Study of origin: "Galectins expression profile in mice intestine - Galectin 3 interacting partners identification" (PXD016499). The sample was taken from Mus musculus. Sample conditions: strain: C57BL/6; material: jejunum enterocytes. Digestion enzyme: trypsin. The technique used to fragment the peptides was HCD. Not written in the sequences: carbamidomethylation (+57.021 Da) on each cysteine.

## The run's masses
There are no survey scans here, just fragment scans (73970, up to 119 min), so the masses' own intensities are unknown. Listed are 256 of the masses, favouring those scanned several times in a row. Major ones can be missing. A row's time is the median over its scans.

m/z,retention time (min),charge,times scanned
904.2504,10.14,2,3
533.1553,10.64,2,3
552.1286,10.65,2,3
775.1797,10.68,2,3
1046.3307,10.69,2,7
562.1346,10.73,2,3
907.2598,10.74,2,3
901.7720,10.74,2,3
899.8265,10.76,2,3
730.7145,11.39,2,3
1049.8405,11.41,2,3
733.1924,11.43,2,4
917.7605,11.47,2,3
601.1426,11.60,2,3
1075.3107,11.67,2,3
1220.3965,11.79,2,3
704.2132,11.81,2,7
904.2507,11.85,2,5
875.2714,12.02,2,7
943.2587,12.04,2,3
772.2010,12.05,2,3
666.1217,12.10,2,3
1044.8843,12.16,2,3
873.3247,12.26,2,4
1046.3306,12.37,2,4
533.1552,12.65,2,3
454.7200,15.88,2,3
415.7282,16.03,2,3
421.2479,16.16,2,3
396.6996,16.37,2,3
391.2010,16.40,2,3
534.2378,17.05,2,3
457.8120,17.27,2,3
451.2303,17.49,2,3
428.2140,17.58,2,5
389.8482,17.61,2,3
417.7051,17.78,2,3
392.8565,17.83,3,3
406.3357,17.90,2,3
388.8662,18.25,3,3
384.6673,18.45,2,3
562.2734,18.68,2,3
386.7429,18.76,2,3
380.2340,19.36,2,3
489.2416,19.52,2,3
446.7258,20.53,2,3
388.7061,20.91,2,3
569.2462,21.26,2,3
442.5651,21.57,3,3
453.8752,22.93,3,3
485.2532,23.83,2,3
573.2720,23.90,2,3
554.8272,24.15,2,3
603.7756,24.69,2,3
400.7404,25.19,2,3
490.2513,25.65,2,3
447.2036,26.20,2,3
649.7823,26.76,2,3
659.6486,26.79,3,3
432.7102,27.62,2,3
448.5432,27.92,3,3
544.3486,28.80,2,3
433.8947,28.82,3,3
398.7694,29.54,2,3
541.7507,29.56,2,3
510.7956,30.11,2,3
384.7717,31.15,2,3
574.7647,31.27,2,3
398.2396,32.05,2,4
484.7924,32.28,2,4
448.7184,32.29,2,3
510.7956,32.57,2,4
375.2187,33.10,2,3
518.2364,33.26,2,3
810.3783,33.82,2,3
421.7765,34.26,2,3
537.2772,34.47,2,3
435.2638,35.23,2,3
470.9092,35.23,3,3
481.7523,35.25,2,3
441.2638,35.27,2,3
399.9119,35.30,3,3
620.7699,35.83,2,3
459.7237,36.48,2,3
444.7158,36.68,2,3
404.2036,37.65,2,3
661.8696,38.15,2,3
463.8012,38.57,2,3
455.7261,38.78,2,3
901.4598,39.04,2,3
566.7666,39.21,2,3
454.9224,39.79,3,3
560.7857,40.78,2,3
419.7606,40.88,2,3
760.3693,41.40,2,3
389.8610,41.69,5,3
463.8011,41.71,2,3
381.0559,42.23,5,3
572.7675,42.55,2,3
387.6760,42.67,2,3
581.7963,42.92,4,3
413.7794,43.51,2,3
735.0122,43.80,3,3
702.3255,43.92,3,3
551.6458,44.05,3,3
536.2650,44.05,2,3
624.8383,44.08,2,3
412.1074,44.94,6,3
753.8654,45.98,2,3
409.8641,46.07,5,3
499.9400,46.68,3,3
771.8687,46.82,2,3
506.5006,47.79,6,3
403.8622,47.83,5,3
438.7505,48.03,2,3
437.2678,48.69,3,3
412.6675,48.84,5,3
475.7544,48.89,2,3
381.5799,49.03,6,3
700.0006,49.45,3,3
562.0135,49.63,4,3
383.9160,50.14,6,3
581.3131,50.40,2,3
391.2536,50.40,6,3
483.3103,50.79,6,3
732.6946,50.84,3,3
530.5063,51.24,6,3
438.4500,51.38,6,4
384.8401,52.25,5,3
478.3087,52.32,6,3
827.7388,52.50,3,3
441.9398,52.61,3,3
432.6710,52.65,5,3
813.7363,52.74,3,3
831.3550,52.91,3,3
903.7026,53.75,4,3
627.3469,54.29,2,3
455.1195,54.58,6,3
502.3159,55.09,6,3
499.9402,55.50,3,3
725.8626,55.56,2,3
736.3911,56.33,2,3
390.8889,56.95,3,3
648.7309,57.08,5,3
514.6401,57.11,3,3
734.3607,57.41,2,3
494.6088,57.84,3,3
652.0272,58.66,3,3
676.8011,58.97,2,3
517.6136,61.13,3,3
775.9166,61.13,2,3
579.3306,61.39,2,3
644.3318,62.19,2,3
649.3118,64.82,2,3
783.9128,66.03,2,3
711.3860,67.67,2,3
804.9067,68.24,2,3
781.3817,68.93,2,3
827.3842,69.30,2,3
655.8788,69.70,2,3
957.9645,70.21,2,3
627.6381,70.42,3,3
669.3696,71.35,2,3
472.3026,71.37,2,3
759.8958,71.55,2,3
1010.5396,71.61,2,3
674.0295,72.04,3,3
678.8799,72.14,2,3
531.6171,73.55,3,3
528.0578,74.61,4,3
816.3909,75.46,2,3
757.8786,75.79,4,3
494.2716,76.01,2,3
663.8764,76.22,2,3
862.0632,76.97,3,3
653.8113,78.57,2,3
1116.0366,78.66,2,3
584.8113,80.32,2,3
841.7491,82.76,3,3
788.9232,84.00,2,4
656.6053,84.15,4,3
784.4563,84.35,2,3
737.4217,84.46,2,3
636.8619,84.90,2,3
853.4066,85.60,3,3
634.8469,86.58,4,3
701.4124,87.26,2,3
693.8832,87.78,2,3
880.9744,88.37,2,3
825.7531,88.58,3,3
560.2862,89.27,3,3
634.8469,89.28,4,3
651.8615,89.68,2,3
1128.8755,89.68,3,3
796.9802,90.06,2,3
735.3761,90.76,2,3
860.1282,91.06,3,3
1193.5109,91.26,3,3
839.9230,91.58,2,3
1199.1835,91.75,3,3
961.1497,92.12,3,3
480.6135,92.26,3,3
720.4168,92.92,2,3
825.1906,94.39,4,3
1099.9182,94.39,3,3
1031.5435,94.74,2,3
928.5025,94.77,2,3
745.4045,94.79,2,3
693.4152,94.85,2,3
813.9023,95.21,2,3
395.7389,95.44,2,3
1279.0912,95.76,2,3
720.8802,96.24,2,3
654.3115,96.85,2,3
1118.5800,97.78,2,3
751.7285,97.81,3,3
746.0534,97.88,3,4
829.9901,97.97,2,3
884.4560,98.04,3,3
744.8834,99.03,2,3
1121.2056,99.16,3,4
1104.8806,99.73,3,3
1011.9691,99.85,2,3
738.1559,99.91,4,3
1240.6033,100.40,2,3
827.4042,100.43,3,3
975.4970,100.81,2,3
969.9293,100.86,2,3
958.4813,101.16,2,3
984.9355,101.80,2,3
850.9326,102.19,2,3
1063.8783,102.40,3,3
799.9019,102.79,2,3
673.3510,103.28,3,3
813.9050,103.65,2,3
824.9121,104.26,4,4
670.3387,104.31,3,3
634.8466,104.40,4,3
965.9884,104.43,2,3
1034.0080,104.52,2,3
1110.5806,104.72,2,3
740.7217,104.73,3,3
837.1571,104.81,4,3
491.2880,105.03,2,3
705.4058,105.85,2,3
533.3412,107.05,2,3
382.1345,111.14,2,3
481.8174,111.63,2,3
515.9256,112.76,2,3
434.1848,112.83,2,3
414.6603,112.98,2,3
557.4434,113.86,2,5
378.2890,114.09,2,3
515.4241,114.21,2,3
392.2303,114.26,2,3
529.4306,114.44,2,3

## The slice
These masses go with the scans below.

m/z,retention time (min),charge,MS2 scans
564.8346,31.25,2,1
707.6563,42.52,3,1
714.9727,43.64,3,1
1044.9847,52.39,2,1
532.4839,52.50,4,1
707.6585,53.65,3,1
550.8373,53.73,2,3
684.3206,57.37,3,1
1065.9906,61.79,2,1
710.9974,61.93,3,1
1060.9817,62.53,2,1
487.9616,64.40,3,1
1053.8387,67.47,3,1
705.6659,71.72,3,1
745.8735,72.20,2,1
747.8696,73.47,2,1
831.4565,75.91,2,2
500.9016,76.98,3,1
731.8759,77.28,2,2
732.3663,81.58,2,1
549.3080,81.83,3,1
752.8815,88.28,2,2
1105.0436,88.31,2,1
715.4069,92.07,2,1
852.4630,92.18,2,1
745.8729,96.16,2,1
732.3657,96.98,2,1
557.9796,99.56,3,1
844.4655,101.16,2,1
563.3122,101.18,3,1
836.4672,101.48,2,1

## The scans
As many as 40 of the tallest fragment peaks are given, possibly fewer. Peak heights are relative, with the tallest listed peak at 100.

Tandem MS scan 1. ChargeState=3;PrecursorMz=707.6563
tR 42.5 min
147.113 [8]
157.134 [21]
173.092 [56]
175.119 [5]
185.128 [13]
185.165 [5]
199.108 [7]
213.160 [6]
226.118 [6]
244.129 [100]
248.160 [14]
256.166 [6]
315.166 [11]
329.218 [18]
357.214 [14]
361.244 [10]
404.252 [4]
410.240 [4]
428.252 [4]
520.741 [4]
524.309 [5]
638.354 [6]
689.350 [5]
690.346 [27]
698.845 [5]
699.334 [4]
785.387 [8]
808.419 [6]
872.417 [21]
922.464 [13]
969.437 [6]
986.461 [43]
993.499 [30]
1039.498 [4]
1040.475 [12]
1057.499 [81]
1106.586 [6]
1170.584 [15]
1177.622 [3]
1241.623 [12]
Matched peaks: none
Peptide matches: unknown

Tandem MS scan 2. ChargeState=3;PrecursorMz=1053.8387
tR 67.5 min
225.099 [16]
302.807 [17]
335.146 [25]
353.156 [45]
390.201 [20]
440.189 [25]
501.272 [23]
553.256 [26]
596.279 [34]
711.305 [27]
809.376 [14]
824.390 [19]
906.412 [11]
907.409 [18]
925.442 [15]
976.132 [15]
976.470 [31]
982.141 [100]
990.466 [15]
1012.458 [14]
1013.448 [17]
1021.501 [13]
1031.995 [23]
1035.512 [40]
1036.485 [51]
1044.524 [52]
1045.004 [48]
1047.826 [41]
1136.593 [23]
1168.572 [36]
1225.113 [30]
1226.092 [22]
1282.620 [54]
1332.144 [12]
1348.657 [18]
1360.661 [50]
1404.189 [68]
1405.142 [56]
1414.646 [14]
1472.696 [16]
Matched peaks: [(809.376, "y8"), (1136.593, "y11"), (1348.657, "y13"), (1031.995, "y20(2+)"), (1168.572, "y22(2+)"), (1225.113, "y23(2+)"), (1282.620, "y24(2+)"), (1332.144, "y25(2+)"), (1360.661, "y26(2+)"), (1404.189, "y27(2+)"), (1472.696, "y28(2+)"), (982.141, "y28(3+)"), (353.156, "b3"), (440.189, "b4"), (596.279, "b6"), (711.305, "b7"), (824.390, "b8"), (906.412, "b17(2+)"), (1012.458, "b19(2+)"), (335.146, "b3-H2O"), (1405.142, "b28-H2O(2+)"), (1047.826, "precursor-H2O(3+)"), (225.099, "int(HS)")]
Peptide matches:
1. SQHSGVDICINNAGMARPDTLLSGSTSGWK | 90%

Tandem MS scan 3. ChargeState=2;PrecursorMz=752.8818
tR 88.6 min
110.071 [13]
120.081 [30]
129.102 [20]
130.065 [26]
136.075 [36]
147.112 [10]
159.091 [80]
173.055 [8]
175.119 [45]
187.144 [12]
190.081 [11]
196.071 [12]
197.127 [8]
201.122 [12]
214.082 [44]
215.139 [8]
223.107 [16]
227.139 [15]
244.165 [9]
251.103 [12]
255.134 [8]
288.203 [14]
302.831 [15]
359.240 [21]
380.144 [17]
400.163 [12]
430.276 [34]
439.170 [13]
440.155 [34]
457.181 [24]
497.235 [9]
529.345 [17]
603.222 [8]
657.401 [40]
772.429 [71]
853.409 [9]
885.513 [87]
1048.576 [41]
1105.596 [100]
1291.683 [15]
Matched peaks: [(175.119, "y1"), (288.203, "y2"), (359.240, "y3"), (430.276, "y4"), (529.345, "y5"), (657.401, "y6"), (772.429, "y7"), (885.513, "y8"), (1048.576, "y9"), (1105.596, "y10"), (1291.683, "y11"), (214.082, "b2"), (400.163, "b3"), (457.181, "b4"), (196.071, "b2-H2O"), (439.170, "b4-H2O"), (440.155, "b4-NH3"), (603.222, "b5-NH3"), (136.075, "Y immonium"), (159.091, "W immonium")]
Peptide matches:
1. [Acetyl]-GNWGYLDQVAALR | 65%
2. something else | 35%

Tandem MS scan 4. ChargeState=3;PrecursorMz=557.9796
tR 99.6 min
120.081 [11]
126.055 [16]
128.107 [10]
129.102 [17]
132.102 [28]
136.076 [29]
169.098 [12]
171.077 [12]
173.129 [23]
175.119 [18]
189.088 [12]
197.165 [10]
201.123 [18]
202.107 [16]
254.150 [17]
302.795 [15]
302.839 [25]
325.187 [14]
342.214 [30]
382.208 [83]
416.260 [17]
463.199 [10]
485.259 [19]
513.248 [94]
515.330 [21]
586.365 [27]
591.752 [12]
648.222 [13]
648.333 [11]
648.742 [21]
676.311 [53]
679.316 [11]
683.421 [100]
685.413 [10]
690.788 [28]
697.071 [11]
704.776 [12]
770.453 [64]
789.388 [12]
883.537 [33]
Matched peaks: [(175.119, "y1"), (416.260, "y3"), (515.330, "y4"), (586.365, "y5"), (683.421, "y6"), (342.214, "y6(2+)"), (770.453, "y7"), (883.537, "y8"), (254.150, "b2"), (325.187, "b3"), (382.208, "b4"), (513.248, "b5"), (676.311, "b6"), (789.388, "b7"), (169.098, "int(PA)"), (173.129, "int(LS-CO)"), (201.123, "int(LS)"), (136.076, "Y immonium")]
Peptide matches:
1. [Delta:H(2)C(2)]-INAGMYILSPAVLQR | 90%

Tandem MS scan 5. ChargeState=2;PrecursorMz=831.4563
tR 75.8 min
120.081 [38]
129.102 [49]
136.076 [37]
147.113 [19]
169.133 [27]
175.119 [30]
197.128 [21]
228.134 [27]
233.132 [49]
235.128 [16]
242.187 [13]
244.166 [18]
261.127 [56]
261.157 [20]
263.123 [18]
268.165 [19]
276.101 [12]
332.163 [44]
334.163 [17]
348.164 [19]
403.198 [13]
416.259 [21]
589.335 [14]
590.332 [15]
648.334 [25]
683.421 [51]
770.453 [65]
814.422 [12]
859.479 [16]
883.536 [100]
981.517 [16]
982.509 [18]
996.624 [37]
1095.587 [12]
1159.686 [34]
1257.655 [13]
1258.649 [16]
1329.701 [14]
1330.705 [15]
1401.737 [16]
Relative to scan 4, this peptide measures about 10.02 Da lighter. Shared peaks include scan 4's y1, y3, y6, y7 and y8.
Matched peaks: [(175.119, "y1"), (416.259, "y3"), (683.421, "y6"), (770.453, "y7"), (883.536, "y8"), (996.624, "y9"), (1159.686, "y10"), (228.134, "b2"), (268.165, "int(PAV)"), (276.101, "int(AGM[Oxidation])"), (136.076, "Y immonium")]
Peptide matches:
1. INAGM[Oxidation]YILSPAVLQR | 99%

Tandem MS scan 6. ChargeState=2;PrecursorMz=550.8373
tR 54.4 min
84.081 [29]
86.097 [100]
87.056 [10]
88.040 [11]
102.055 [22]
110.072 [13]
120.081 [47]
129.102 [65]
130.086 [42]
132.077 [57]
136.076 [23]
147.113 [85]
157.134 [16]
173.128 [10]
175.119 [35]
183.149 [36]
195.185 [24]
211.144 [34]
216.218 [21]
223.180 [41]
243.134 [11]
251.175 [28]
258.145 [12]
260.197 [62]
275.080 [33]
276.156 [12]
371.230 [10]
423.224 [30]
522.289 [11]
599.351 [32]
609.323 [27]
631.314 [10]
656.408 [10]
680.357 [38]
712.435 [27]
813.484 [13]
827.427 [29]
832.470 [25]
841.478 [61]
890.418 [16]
Matched peaks: [(147.113, "y1"), (260.197, "y2"), (599.351, "b5"), (712.435, "b6"), (841.478, "b7"), (129.102, "y1-H2O"), (130.086, "y1-NH3"), (371.230, "y3-H2O"), (813.484, "a7"), (84.081, "K-NH3 immonium"), (86.097, "L/I immonium"), (102.055, "E immonium")]
Peptide matches:
1. SRLELLELK | 99%
Likely also present: NCFASVFEK/2 at m/z 551.26, with b2 275.080, y2 276.156, y3 423.224, y4 522.289, y5 609.323, y6 680.357, y7 827.427

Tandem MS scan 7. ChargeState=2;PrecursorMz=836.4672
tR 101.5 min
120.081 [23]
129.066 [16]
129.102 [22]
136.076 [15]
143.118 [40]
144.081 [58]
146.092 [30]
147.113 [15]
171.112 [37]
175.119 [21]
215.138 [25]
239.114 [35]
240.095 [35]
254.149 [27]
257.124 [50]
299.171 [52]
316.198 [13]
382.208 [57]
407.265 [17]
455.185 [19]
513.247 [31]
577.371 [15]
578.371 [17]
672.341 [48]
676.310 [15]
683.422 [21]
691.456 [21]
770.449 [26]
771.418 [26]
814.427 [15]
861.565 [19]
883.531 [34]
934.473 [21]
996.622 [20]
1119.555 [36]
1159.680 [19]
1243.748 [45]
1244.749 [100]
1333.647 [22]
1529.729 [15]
The same neutral mass as scan 4, in a different charge state, but 2 min later. The peaks in common include scan 4's b2, b4, b5, b6, y1, y6, y7 and y8.
Matched peaks: [(175.119, "y1"), (683.422, "y6"), (770.449, "y7"), (883.531, "y8"), (996.622, "y9"), (1159.680, "y10"), (254.149, "b2"), (382.208, "b4"), (513.247, "b5"), (676.310, "b6"), (136.076, "Y immonium")]
Peptide matches:
1. [Delta:H(2)C(2)]-INAGMYILSPAVLQR | 90%

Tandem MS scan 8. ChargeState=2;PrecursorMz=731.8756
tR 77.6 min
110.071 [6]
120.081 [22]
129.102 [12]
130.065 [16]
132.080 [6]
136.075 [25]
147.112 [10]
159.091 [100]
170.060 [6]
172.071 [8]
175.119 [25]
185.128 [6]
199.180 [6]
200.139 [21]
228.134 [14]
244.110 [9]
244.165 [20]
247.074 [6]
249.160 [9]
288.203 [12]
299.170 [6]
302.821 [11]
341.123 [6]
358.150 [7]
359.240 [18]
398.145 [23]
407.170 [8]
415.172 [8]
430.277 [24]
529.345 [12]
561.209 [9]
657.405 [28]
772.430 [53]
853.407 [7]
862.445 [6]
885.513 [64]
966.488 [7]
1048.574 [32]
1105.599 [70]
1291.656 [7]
Matched peaks: [(175.119, "y1"), (288.203, "y2"), (359.240, "y3"), (430.277, "y4"), (529.345, "y5"), (657.405, "y6"), (772.430, "y7"), (885.513, "y8"), (1048.574, "y9"), (1105.599, "y10"), (172.071, "b2"), (358.150, "b3"), (415.172, "b4"), (341.123, "b3-NH3"), (398.145, "b4-NH3"), (561.209, "b5-NH3"), (185.128, "int(AL)"), (200.139, "int(QV-CO)"), (228.134, "int(QV)"), (299.170, "int(QVA)"), (407.170, "int(WGY)"), (136.075, "Y immonium"), (159.091, "W immonium")]
Peptide matches:
1. GNWGYLDQVAALR | 99%

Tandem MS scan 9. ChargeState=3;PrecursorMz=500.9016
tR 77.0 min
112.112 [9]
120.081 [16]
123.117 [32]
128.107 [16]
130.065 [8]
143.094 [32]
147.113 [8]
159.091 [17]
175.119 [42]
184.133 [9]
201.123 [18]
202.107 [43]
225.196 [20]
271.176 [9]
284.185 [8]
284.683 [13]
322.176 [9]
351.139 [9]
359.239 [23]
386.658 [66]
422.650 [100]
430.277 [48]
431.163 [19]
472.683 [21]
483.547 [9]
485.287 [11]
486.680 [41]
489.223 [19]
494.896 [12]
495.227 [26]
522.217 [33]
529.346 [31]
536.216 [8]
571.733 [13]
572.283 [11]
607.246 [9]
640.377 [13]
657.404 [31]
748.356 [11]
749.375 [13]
Relative to scan 8, this peptide measures about 37.95 Da heavier. Shared peaks include that scan's y1, y3, y4, y5 and y6.
Matched peaks: [(175.119, "y1"), (359.239, "y3"), (430.277, "y4"), (529.346, "y5"), (657.404, "y6"), (271.176, "y2-NH3"), (640.377, "y6-NH3"), (494.896, "precursor-H2O(3+)"), (495.227, "precursor-NH3(3+)"), (159.091, "W immonium")]
Peptide matches:
1. GNWGYLDQVAALR and a calcium ion in place of two protons (+37.947 Da), position not fixed by the fragments | 90%

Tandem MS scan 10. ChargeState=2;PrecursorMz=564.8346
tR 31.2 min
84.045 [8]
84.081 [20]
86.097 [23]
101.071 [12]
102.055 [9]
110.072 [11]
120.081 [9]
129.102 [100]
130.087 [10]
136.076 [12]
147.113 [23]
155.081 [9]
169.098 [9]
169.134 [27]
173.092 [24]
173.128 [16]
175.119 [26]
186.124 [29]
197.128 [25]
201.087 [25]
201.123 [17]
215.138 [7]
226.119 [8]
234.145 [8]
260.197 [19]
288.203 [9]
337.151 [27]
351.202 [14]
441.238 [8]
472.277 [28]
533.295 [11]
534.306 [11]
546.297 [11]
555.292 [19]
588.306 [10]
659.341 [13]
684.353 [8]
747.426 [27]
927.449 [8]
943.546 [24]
Matched peaks: [(147.113, "y1"), (260.197, "y2"), (533.295, "y5"), (747.426, "y7"), (943.546, "y9"), (472.277, "y9(2+)"), (186.124, "b2"), (129.102, "y1-H2O"), (130.087, "y1-NH3"), (169.098, "b2-NH3"), (84.081, "K-NH3 immonium"), (86.097, "L/I immonium")]
Peptide matches:
1. GKPVTLTGDLK | 99%

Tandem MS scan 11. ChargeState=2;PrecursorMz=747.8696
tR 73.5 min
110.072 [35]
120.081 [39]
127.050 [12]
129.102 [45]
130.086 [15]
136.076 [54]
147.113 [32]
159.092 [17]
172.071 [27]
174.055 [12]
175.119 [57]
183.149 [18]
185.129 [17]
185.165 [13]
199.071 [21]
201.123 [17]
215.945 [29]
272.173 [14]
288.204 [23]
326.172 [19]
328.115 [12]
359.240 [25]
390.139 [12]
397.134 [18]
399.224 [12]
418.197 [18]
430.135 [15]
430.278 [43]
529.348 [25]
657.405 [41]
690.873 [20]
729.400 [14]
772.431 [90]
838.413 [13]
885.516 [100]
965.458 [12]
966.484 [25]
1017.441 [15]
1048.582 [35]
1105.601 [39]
Compared with scan 8, this peptide measures about 31.99 Da heavier. Recurring here: that scan's y3, y4, y5, y6, y7, y8, y9 and y10. Moved by the same mass: scan 8's b3 to 390.139.
Matched peaks: [(175.119, "y1"), (288.204, "y2"), (359.240, "y3"), (430.278, "y4"), (529.348, "y5"), (657.405, "y6"), (772.431, "y7"), (885.516, "y8"), (1048.582, "y9"), (1105.601, "y10"), (172.071, "b2"), (390.139, "b3"), (430.135, "b4-NH3"), (185.129, "int(AL)"), (136.076, "Y immonium"), (159.092, "W immonium")]
Peptide matches:
1. GNW[Dioxidation]GYLDQVAALR | 90%

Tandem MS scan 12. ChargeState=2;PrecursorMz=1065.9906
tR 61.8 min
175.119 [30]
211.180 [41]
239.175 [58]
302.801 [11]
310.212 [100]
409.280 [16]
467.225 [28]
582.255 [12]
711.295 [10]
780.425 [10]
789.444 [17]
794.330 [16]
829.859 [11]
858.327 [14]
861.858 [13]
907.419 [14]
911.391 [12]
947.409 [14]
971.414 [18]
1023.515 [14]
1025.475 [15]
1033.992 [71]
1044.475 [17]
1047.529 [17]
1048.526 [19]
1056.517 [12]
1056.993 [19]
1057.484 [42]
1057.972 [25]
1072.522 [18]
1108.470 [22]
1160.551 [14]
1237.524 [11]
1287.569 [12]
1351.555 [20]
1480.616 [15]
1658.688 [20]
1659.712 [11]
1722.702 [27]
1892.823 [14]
Matched peaks: [(175.119, "y1"), (467.225, "y3"), (582.255, "y4"), (711.295, "y5"), (858.327, "y6"), (971.414, "y7"), (1108.470, "y8"), (1237.524, "y9"), (1351.555, "y10"), (1480.616, "y11"), (1722.702, "y13"), (861.858, "y13(2+)"), (911.391, "y14(2+)"), (1892.823, "y15"), (239.175, "b2"), (310.212, "b3"), (409.280, "b4"), (780.425, "b7"), (1023.515, "b9"), (1160.551, "b10"), (794.330, "y6-CH4SO"), (907.419, "y7-CH4SO"), (1044.475, "y8-CH4SO"), (829.859, "y13-CH4SO(2+)"), (211.180, "a2"), (1033.992, "precursor-CH4SO(2+)"), (1056.993, "precursor-H2O(2+)"), (1057.484, "precursor-NH3(2+)")]
Peptide matches:
1. [Delta:H(2)C(2)]-VLAVNQENEHLM[Oxidation]EDYER | 90%

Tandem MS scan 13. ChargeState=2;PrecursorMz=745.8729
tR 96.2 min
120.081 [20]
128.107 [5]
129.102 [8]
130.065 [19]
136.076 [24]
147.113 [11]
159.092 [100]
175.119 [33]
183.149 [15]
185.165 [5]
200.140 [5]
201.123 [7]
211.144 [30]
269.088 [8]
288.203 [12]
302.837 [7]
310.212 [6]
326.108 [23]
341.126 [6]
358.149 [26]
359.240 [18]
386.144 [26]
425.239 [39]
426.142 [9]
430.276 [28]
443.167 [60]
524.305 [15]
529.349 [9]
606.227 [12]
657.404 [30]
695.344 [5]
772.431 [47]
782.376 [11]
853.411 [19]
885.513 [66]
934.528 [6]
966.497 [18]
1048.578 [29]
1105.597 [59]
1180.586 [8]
Against scan 8, this peptide measures about 27.99 Da heavier. Shared peaks include scan 8's y3, y4, y5, y6, y7, y8, y9 and y10. Shifted by that mass: scan 8's b3 to 386.144, b4 to 443.167.
Matched peaks: [(175.119, "y1"), (288.203, "y2"), (359.240, "y3"), (430.276, "y4"), (529.349, "y5"), (657.404, "y6"), (772.431, "y7"), (885.513, "y8"), (1048.578, "y9"), (1105.597, "y10"), (386.144, "b3"), (443.167, "b4"), (606.227, "b5"), (426.142, "b4-NH3"), (358.149, "a3"), (136.076, "Y immonium"), (159.092, "W immonium")]
Peptide matches:
1. [Formyl]-GNWGYLDQVAALR | 85%
2. something else | 15%

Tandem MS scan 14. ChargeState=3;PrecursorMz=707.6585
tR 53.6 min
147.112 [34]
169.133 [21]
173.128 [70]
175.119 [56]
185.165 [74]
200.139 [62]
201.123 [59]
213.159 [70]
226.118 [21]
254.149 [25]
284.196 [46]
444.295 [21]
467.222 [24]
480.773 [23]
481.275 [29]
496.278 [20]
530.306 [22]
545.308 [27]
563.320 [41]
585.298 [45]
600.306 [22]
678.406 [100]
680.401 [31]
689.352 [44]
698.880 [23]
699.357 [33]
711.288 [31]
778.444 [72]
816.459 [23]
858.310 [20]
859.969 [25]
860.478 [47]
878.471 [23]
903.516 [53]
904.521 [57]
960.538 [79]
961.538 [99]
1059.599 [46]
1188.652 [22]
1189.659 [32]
Matched peaks: [(175.119, "y1"), (467.222, "y3"), (711.288, "y5"), (213.159, "b2"), (284.196, "b3"), (185.165, "a2")]
Peptide matches:
1. VLAVNQENEH[Oxidation]LM[Oxidation]EDYER | 35%
2. something else | 65%

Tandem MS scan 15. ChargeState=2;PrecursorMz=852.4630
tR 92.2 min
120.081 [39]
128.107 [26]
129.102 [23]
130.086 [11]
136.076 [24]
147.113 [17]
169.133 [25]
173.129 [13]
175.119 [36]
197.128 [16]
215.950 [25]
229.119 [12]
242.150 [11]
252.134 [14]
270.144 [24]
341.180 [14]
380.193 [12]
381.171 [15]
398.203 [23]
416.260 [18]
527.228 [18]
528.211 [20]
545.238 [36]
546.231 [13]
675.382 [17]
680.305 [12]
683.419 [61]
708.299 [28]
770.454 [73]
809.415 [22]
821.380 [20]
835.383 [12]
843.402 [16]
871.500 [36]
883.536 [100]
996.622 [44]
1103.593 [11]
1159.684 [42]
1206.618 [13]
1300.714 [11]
Relative to scan 5, the neutral mass is about 42.01 Da heavier. Shared peaks include that scan's y1, y3, y6, y7, y8, y9 and y10. Moved by the same mass: scan 5's b2 to 270.144.
Matched peaks: [(175.119, "y1"), (416.260, "y3"), (683.419, "y6"), (770.454, "y7"), (883.536, "y8"), (996.622, "y9"), (1159.684, "y10"), (270.144, "b2"), (341.180, "b3"), (398.203, "b4"), (545.238, "b5"), (708.299, "b6"), (821.380, "b7"), (252.134, "b2-H2O"), (380.193, "b4-H2O"), (381.171, "b4-NH3"), (527.228, "b5-H2O"), (528.211, "b5-NH3"), (128.107, "a1"), (242.150, "a2"), (680.305, "a6"), (136.076, "Y immonium")]
Peptide matches:
1. [Acetyl]-INAGM[Oxidation]YILSPAVLQR | 85%
2. something else | 15%

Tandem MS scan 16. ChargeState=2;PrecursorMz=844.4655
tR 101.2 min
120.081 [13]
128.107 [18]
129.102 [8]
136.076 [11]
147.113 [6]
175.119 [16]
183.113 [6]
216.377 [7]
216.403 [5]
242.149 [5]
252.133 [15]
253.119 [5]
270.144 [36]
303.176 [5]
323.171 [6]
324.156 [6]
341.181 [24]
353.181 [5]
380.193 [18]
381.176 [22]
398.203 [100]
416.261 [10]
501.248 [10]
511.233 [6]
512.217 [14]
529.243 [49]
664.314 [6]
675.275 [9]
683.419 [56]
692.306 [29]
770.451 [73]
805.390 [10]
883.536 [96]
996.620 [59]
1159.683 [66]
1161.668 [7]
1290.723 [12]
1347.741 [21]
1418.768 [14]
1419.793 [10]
Matched peaks: [(175.119, "y1"), (303.176, "y2"), (416.261, "y3"), (683.419, "y6"), (770.451, "y7"), (883.536, "y8"), (996.620, "y9"), (1159.683, "y10"), (1290.723, "y11"), (1347.741, "y12"), (1418.768, "y13"), (270.144, "b2"), (341.181, "b3"), (398.203, "b4"), (529.243, "b5"), (692.306, "b6"), (805.390, "b7"), (252.133, "b2-H2O"), (253.119, "b2-NH3"), (323.171, "b3-H2O"), (324.156, "b3-NH3"), (380.193, "b4-H2O"), (381.176, "b4-NH3"), (511.233, "b5-H2O"), (512.217, "b5-NH3"), (675.275, "b6-NH3"), (128.107, "a1"), (242.149, "a2"), (501.248, "a5"), (664.314, "a6"), (136.076, "Y immonium")]
Peptide matches:
1. [Acetyl]-INAGMYILSPAVLQR | 30%
2. something else | 70%

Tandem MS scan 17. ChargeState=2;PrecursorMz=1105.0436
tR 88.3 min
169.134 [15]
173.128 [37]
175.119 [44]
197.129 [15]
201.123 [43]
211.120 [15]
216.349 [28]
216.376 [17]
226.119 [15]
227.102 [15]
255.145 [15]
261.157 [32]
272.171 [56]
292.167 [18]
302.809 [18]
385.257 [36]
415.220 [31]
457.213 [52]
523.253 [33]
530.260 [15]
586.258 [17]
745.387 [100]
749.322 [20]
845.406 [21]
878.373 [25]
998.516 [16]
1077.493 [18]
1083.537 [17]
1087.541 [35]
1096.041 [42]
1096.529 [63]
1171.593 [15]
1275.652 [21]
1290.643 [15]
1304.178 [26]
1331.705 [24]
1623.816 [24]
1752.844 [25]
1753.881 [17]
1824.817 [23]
Matched peaks: [(175.119, "y1"), (272.171, "y2"), (385.257, "y3"), (1331.705, "y11"), (1623.816, "y13"), (1752.844, "y14"), (457.213, "b4"), (586.258, "b5"), (749.322, "b6"), (878.373, "b7"), (1824.817, "b15"), (255.145, "y2-NH3"), (1087.541, "y9-NH3"), (211.120, "b2-NH3"), (1096.041, "precursor-H2O(2+)"), (1096.529, "precursor-NH3(2+)"), (261.157, "int(LF)")]
Peptide matches:
1. ARNDEYENLFNMVVEIPR | 90%

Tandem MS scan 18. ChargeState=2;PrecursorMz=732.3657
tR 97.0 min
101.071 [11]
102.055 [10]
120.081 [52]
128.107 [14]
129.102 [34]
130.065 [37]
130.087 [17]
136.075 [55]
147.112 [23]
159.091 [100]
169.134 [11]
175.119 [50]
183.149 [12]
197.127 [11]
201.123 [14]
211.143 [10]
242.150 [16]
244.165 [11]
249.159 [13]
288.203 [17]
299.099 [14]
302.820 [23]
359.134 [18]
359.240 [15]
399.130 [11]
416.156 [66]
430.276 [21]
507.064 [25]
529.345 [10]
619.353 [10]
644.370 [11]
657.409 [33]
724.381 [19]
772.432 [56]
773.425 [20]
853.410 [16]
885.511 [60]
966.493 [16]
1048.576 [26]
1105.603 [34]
Relative to scan 8, the neutral mass is about 0.98 Da heavier. The peaks in common include scan 8's y3, y4, y5, y6, y7, y8, y9 and y10. Moved by the same mass: scan 8's b3 to 359.134, b4 to 416.156.
Matched peaks: [(175.119, "y1"), (288.203, "y2"), (359.240, "y3"), (430.276, "y4"), (529.345, "y5"), (657.409, "y6"), (772.432, "y7"), (885.511, "y8"), (1048.576, "y9"), (1105.603, "y10"), (359.134, "b3"), (416.156, "b4"), (399.130, "b4-NH3"), (242.150, "int(VAA)"), (101.071, "Q immonium"), (136.075, "Y immonium"), (159.091, "W immonium")]
Peptide matches:
1. GN[Deamidated]WGYLDQVAALR | 98%

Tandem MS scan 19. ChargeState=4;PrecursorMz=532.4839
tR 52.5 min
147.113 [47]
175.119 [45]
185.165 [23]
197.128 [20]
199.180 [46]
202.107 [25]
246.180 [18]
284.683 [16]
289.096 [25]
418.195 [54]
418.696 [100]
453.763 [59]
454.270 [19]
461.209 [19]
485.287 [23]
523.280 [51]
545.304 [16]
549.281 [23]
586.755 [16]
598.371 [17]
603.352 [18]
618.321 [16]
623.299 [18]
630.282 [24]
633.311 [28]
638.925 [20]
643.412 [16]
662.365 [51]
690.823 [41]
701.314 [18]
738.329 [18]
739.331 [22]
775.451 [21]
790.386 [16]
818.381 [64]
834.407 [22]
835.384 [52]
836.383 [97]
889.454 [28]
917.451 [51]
Matched peaks: none
Peptide matches: no confident match

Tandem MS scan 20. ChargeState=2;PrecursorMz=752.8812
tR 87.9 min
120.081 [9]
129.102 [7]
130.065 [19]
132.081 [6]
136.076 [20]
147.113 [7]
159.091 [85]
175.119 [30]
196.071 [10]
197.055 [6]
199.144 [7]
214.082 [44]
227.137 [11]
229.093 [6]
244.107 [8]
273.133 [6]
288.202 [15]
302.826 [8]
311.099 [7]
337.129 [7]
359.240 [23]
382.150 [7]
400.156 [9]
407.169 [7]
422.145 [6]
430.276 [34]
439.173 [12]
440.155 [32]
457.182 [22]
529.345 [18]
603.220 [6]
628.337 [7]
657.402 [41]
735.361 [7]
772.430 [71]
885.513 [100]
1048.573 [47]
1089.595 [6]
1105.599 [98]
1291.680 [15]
Matched peaks: [(175.119, "y1"), (288.202, "y2"), (359.240, "y3"), (430.276, "y4"), (529.345, "y5"), (657.402, "y6"), (772.430, "y7"), (885.513, "y8"), (1048.573, "y9"), (1105.599, "y10"), (1291.680, "y11"), (214.082, "b2"), (457.182, "b4"), (196.071, "b2-H2O"), (197.055, "b2-NH3"), (382.150, "b3-H2O"), (439.173, "b4-H2O"), (440.155, "b4-NH3"), (603.220, "b5-NH3"), (244.107, "int(WG)"), (407.169, "int(WGY)"), (136.076, "Y immonium"), (159.091, "W immonium")]
Peptide matches:
1. [Acetyl]-GNWGYLDQVAALR | 40%
2. something else | 60%

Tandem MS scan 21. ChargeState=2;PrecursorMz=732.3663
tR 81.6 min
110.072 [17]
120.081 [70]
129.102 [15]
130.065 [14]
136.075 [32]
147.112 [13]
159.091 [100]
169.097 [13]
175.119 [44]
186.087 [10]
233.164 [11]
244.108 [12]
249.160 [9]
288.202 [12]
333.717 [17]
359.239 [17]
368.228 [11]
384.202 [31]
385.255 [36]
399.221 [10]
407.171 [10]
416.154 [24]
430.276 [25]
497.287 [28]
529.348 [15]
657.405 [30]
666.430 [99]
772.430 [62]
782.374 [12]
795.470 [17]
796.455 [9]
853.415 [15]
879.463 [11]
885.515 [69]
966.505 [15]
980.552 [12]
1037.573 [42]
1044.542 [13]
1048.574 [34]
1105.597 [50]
The same precursor as scan 18, but 15 min earlier. Recurring here: scan 18's y3, y4, y5, y6, y7, y8, y9 and y10.
Matched peaks: [(175.119, "y1"), (288.202, "y2"), (359.239, "y3"), (430.276, "y4"), (529.348, "y5"), (657.405, "y6"), (772.430, "y7"), (885.515, "y8"), (1048.574, "y9"), (1105.597, "y10"), (416.154, "b4"), (244.108, "int(WG)"), (407.171, "int(WGY)"), (136.075, "Y immonium"), (159.091, "W immonium")]
Peptide matches:
1. GN[Deamidated]WGYLDQVAALR | 95%

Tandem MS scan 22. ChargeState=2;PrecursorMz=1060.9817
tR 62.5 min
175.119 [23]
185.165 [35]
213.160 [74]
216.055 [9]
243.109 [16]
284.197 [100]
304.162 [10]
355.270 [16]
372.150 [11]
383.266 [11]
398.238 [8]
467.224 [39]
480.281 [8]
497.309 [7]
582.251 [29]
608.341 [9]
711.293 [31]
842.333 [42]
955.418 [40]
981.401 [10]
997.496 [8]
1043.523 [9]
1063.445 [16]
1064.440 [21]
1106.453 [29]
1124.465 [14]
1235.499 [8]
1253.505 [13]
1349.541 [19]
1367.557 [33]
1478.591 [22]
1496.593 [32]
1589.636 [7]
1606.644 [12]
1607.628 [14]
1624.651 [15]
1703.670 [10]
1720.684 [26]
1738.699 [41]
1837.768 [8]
Against scan 12, the neutral mass is about 10.02 Da lighter. Recurring here: scan 12's y1, y3, y4 and y5.
Matched peaks: [(175.119, "y1"), (304.162, "y2"), (467.224, "y3"), (582.251, "y4"), (711.293, "y5"), (1124.465, "y8"), (1253.505, "y9"), (1367.557, "y10"), (1496.593, "y11"), (1624.651, "y12"), (1738.699, "y13"), (1837.768, "y14"), (213.160, "b2"), (284.197, "b3"), (383.266, "b4"), (497.309, "b5"), (997.496, "b9"), (1106.453, "y8-H2O"), (1235.499, "y9-H2O"), (1349.541, "y10-H2O"), (1478.591, "y11-H2O"), (1606.644, "y12-H2O"), (1607.628, "y12-NH3"), (1720.684, "y13-H2O"), (480.281, "b5-NH3"), (608.341, "b6-NH3"), (185.165, "a2"), (355.270, "a4"), (243.109, "int(NQ)"), (372.150, "int(NQE)"), (398.238, "int(LAVN)")]
Peptide matches:
1. VLAVNQENEH[Oxidation]LM[Oxidation]EDYER | 75%
2. something else | 25%

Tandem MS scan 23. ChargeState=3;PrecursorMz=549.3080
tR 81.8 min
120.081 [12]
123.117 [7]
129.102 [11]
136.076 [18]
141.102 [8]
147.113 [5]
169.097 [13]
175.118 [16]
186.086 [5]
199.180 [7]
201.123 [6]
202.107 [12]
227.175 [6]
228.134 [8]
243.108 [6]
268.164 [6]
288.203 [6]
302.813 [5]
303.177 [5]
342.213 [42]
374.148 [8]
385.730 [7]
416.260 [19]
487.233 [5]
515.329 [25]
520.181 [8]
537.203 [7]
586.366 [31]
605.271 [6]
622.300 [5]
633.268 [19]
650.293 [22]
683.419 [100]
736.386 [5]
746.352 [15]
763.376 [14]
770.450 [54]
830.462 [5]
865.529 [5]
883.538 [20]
Relative to scan 5, the neutral mass is about 16.00 Da lighter. Recurring here: scan 5's b2, y1, y3, y6, y7 and y8.
Matched peaks: [(175.118, "y1"), (303.177, "y2"), (416.260, "y3"), (515.329, "y4"), (586.366, "y5"), (683.419, "y6"), (342.213, "y6(2+)"), (770.450, "y7"), (385.730, "y7(2+)"), (883.538, "y8"), (228.134, "b2"), (487.233, "b5"), (650.293, "b6"), (763.376, "b7"), (865.529, "y8-H2O"), (633.268, "b6-NH3"), (746.352, "b7-NH3"), (622.300, "a6"), (141.102, "int(PA-CO)"), (169.097, "int(PA)"), (186.086, "int(NA)"), (199.180, "int(IL-CO)"), (201.123, "int(LS)"), (227.175, "int(IL)"), (243.108, "int(NAG)"), (268.164, "int(PAV)"), (374.148, "int(NAGM)"), (136.076, "Y immonium")]
Peptide matches:
1. INAGMYILSPAVLQR | 99%

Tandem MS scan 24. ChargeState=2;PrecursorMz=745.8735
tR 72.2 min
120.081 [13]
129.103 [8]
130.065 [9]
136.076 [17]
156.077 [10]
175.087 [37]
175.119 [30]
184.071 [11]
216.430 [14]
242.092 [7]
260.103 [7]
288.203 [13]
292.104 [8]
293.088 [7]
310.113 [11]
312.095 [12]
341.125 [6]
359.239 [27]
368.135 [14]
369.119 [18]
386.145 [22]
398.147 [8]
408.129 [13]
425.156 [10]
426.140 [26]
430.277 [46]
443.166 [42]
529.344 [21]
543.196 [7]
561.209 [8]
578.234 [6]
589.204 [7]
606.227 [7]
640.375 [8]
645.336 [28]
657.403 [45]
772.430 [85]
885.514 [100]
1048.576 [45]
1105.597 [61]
Matched peaks: [(175.119, "y1"), (288.203, "y2"), (359.239, "y3"), (430.277, "y4"), (529.344, "y5"), (657.403, "y6"), (772.430, "y7"), (885.514, "y8"), (1048.576, "y9"), (1105.597, "y10"), (386.145, "b3"), (443.166, "b4"), (606.227, "b5"), (640.375, "y6-NH3"), (368.135, "b3-H2O"), (369.119, "b3-NH3"), (425.156, "b4-H2O"), (426.140, "b4-NH3"), (589.204, "b5-NH3"), (578.234, "a5"), (136.076, "Y immonium")]
Peptide matches:
1. [Formyl]-GNWGYLDQVAALR | 50%
2. something else | 50%

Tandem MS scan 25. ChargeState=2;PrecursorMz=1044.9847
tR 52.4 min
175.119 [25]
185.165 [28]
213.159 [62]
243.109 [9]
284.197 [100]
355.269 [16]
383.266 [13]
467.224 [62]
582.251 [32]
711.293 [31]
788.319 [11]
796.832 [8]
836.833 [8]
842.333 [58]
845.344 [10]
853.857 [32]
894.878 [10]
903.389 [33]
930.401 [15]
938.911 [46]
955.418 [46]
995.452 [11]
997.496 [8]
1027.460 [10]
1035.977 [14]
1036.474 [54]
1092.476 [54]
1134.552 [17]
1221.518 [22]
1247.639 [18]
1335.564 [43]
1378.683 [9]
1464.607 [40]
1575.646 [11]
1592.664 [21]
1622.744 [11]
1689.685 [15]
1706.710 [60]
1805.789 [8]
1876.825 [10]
Against scan 12, this peptide measures about 42.01 Da lighter. Shared peaks include that scan's y1, y3, y4 and y5.
Matched peaks: [(175.119, "y1"), (467.224, "y3"), (582.251, "y4"), (711.293, "y5"), (842.333, "y6"), (955.418, "y7"), (1092.476, "y8"), (1221.518, "y9"), (1335.564, "y10"), (1464.607, "y11"), (1592.664, "y12"), (796.832, "y12(2+)"), (1706.710, "y13"), (853.857, "y13(2+)"), (1805.789, "y14"), (903.389, "y14(2+)"), (1876.825, "y15"), (938.911, "y15(2+)"), (995.452, "y16(2+)"), (213.159, "b2"), (284.197, "b3"), (383.266, "b4"), (997.496, "b9"), (1134.552, "b10"), (1247.639, "b11"), (1378.683, "b12"), (1622.744, "b14"), (1575.646, "y12-NH3"), (788.319, "y12-NH3(2+)"), (1689.685, "y13-NH3"), (845.344, "y13-NH3(2+)"), (894.878, "y14-NH3(2+)"), (930.401, "y15-NH3(2+)"), (185.165, "a2"), (355.269, "a4"), (1035.977, "precursor-H2O(2+)"), (1036.474, "precursor-NH3(2+)"), (243.109, "int(NQ)")]
Peptide matches:
1. VLAVNQENEHLMEDYER | 99%

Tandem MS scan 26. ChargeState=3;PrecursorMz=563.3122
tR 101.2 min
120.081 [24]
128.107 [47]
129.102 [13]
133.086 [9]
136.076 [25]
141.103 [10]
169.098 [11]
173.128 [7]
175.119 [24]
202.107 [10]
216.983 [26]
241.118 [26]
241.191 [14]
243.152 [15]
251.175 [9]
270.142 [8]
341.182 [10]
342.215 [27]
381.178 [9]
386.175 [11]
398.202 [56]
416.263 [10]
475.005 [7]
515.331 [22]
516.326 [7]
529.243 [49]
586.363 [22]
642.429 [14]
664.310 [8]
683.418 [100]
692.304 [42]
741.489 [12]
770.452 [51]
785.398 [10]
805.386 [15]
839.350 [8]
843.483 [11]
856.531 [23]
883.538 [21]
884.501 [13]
Relative to scan 15, this peptide measures about 16.00 Da lighter. Shared peaks include that scan's b2, b3, b4, y1, y3, y6, y7 and y8. Moved by the same mass: that scan's b5 to 529.243, b6 to 692.304, b7 to 805.386.
Matched peaks: [(175.119, "y1"), (416.263, "y3"), (515.331, "y4"), (586.363, "y5"), (683.418, "y6"), (342.215, "y6(2+)"), (770.452, "y7"), (883.538, "y8"), (270.142, "b2"), (341.182, "b3"), (398.202, "b4"), (529.243, "b5"), (692.304, "b6"), (805.386, "b7"), (381.178, "b4-NH3"), (128.107, "a1"), (664.310, "a6"), (141.103, "int(PA-CO)"), (169.098, "int(PA)"), (136.076, "Y immonium")]
Peptide matches:
1. [Acetyl]-INAGMYILSPAVLQR | 90%

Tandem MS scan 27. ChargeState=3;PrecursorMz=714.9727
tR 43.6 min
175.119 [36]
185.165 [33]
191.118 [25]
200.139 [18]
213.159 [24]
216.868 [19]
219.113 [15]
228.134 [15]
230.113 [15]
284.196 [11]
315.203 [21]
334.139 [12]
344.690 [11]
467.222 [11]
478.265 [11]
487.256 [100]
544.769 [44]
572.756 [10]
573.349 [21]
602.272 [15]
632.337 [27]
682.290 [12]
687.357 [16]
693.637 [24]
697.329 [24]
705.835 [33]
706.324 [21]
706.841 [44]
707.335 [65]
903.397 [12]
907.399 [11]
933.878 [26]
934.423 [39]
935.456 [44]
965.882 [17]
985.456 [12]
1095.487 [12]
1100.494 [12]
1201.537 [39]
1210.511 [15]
Matched peaks: [(175.119, "y1"), (467.222, "y3"), (965.882, "y15(2+)"), (213.159, "b2"), (284.196, "b3"), (933.878, "y15-CH4SO(2+)"), (185.165, "a2"), (693.637, "precursor-CH4SO(3+)")]
Peptide matches:
1. VLAVNQENEHLM[Oxidation]EDYER with a calcium ion in place of two protons (+37.947 Da); the site is not settled | 30%
2. something else | 70%

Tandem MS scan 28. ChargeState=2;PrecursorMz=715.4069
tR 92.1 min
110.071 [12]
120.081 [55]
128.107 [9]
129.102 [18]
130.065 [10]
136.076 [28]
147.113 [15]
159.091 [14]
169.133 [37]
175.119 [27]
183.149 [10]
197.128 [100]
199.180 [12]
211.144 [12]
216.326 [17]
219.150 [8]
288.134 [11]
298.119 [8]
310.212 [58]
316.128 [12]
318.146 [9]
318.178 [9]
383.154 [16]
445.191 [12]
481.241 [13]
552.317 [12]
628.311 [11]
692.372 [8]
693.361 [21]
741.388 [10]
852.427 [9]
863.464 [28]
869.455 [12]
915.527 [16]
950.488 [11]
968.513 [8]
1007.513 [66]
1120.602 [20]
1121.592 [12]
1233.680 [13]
Matched peaks: [(175.119, "y1"), (552.317, "y4"), (863.464, "y7"), (950.488, "y8"), (1007.513, "y9"), (1120.602, "y10"), (1233.680, "y11"), (197.128, "b2"), (310.212, "b3"), (169.133, "a2"), (136.076, "Y immonium")]
Peptide matches:
1. [Delta:H(2)C(2)]-VALIGSPVDLTYR | 85%
2. something else | 15%

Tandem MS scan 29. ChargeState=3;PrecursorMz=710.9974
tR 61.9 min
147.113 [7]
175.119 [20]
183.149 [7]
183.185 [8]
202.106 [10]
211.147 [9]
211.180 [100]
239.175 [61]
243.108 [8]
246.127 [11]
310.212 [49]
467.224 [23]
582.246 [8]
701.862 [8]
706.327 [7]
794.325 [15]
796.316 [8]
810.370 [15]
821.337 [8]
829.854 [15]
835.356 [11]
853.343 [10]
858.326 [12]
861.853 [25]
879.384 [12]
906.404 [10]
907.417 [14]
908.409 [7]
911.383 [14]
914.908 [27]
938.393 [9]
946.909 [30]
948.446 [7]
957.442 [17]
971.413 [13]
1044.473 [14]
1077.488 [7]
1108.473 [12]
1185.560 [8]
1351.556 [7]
The same neutral mass as scan 12, at another charge and at about the same time. The peaks in common include that scan's y3, y4, y6, y7, y8, y10, y13(2+) and y14(2+).
Matched peaks: [(175.119, "y1"), (467.224, "y3"), (582.246, "y4"), (858.326, "y6"), (971.413, "y7"), (1108.473, "y8"), (1351.556, "y10"), (861.853, "y13(2+)"), (911.383, "y14(2+)"), (946.909, "y15(2+)"), (239.175, "b2"), (310.212, "b3"), (907.417, "y7-CH4SO"), (1044.473, "y8-CH4SO"), (796.316, "y12-NH3(2+)"), (829.854, "y13-CH4SO(2+)"), (853.343, "y13-NH3(2+)"), (879.384, "y14-CH4SO(2+)"), (914.908, "y15-CH4SO(2+)"), (938.393, "y15-NH3(2+)"), (211.180, "a2"), (243.108, "int(NQ)")]
Peptide matches:
1. [Delta:H(2)C(2)]-VLAVNQENEHLM[Oxidation]EDYER | 85%
2. something else | 15%

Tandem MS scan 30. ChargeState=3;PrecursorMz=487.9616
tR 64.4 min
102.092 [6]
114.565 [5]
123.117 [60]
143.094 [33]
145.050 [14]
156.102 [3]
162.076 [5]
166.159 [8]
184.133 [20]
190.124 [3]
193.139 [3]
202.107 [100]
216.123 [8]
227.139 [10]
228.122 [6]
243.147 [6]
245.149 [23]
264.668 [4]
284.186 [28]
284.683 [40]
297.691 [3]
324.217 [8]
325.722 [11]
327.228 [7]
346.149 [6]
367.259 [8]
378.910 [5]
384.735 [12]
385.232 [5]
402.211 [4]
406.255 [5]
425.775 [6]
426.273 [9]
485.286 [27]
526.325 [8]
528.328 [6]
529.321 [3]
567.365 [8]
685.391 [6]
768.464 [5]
Matched peaks: none
Peptide matches:
1. PPLASLDRRPALR | 55%
2. something else | 45%

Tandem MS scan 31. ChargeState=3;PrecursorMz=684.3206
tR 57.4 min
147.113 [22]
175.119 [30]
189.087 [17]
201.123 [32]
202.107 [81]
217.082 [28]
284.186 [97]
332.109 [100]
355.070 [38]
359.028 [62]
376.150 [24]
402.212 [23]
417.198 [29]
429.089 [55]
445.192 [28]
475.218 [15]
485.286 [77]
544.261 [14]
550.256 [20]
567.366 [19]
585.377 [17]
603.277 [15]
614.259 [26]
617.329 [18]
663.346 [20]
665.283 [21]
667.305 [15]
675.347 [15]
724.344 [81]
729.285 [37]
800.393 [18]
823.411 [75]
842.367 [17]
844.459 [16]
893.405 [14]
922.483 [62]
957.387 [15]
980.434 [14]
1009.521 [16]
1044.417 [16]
Matched peaks: [(175.119, "y1"), (614.259, "y4"), (729.285, "y5"), (842.367, "y6"), (957.387, "y7"), (1044.417, "y8"), (617.329, "b5"), (844.459, "b7"), (665.283, "y5-CH4SO"), (980.434, "y8-CH4SO")]
Peptide matches:
1. KIPYDVQYSDIDYM[Oxidation]ER | 90%

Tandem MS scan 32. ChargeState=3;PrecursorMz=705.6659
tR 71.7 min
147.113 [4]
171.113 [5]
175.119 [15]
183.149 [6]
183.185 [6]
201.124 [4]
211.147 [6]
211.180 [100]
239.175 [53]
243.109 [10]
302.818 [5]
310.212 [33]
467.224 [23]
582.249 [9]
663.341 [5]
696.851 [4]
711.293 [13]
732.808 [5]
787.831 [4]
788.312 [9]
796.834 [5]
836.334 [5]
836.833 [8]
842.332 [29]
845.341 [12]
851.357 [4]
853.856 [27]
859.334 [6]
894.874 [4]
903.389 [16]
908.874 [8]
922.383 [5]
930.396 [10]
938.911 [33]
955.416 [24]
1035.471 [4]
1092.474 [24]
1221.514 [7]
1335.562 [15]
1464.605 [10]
Relative to scan 12, this peptide measures about 15.99 Da lighter. The peaks in common include scan 12's b2, b3, y1, y3, y4 and y5. Moved by the same mass: scan 12's y6 to 842.332, y7 to 955.416, y8 to 1092.474, y9 to 1221.514, y10 to 1335.562.
Matched peaks: [(175.119, "y1"), (467.224, "y3"), (582.249, "y4"), (711.293, "y5"), (842.332, "y6"), (955.416, "y7"), (1092.474, "y8"), (1221.514, "y9"), (1335.562, "y10"), (1464.605, "y11"), (732.808, "y11(2+)"), (796.834, "y12(2+)"), (853.856, "y13(2+)"), (903.389, "y14(2+)"), (938.911, "y15(2+)"), (239.175, "b2"), (310.212, "b3"), (787.831, "y12-H2O(2+)"), (845.341, "y13-NH3(2+)"), (894.874, "y14-NH3(2+)"), (930.396, "y15-NH3(2+)"), (211.180, "a2"), (171.113, "int(AV)"), (243.109, "int(NQ)")]
Peptide matches:
1. [Delta:H(2)C(2)]-VLAVNQENEHLMEDYER | 80%
2. something else | 20%

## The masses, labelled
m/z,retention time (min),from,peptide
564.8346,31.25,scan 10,GKPVTLTGDLK
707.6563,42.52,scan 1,unknown
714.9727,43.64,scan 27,"VLAVNQENEHLM[Oxidation]EDYER, carrying a calcium ion in place of two protons (+37.947 Da) at an undetermined site (only a guess)"
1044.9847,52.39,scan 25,VLAVNQENEHLMEDYER
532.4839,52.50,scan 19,unknown
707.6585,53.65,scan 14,VLAVNQENEH[Oxidation]LM[Oxidation]EDYER (only a guess)
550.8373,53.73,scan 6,SRLELLELK
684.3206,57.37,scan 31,KIPYDVQYSDIDYM[Oxidation]ER
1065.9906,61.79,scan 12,[Delta:H(2)C(2)]-VLAVNQENEHLM[Oxidation]EDYER
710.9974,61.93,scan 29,[Delta:H(2)C(2)]-VLAVNQENEHLM[Oxidation]EDYER
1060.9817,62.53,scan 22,VLAVNQENEH[Oxidation]LM[Oxidation]EDYER (uncertain)
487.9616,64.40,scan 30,PPLASLDRRPALR (uncertain)
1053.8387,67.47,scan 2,SQHSGVDICINNAGMARPDTLLSGSTSGWK
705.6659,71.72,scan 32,[Delta:H(2)C(2)]-VLAVNQENEHLMEDYER (uncertain)
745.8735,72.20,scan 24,[Formyl]-GNWGYLDQVAALR (only a guess)
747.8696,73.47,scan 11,GNW[Dioxidation]GYLDQVAALR
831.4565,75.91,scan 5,INAGM[Oxidation]YILSPAVLQR
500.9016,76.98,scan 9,"GNWGYLDQVAALR and a calcium ion in place of two protons (+37.947 Da), position not fixed by the fragments"
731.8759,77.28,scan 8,GNWGYLDQVAALR
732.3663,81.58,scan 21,GN[Deamidated]WGYLDQVAALR
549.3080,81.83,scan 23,INAGMYILSPAVLQR
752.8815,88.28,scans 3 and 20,[Acetyl]-GNWGYLDQVAALR (uncertain)
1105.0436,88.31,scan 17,ARNDEYENLFNMVVEIPR
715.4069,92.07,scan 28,[Delta:H(2)C(2)]-VALIGSPVDLTYR
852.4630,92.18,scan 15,[Acetyl]-INAGM[Oxidation]YILSPAVLQR
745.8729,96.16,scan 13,[Formyl]-GNWGYLDQVAALR
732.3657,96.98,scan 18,GN[Deamidated]WGYLDQVAALR
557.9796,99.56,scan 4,[Delta:H(2)C(2)]-INAGMYILSPAVLQR
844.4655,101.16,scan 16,[Acetyl]-INAGMYILSPAVLQR (only a guess)
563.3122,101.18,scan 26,[Acetyl]-INAGMYILSPAVLQR
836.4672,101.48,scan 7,[Delta:H(2)C(2)]-INAGMYILSPAVLQR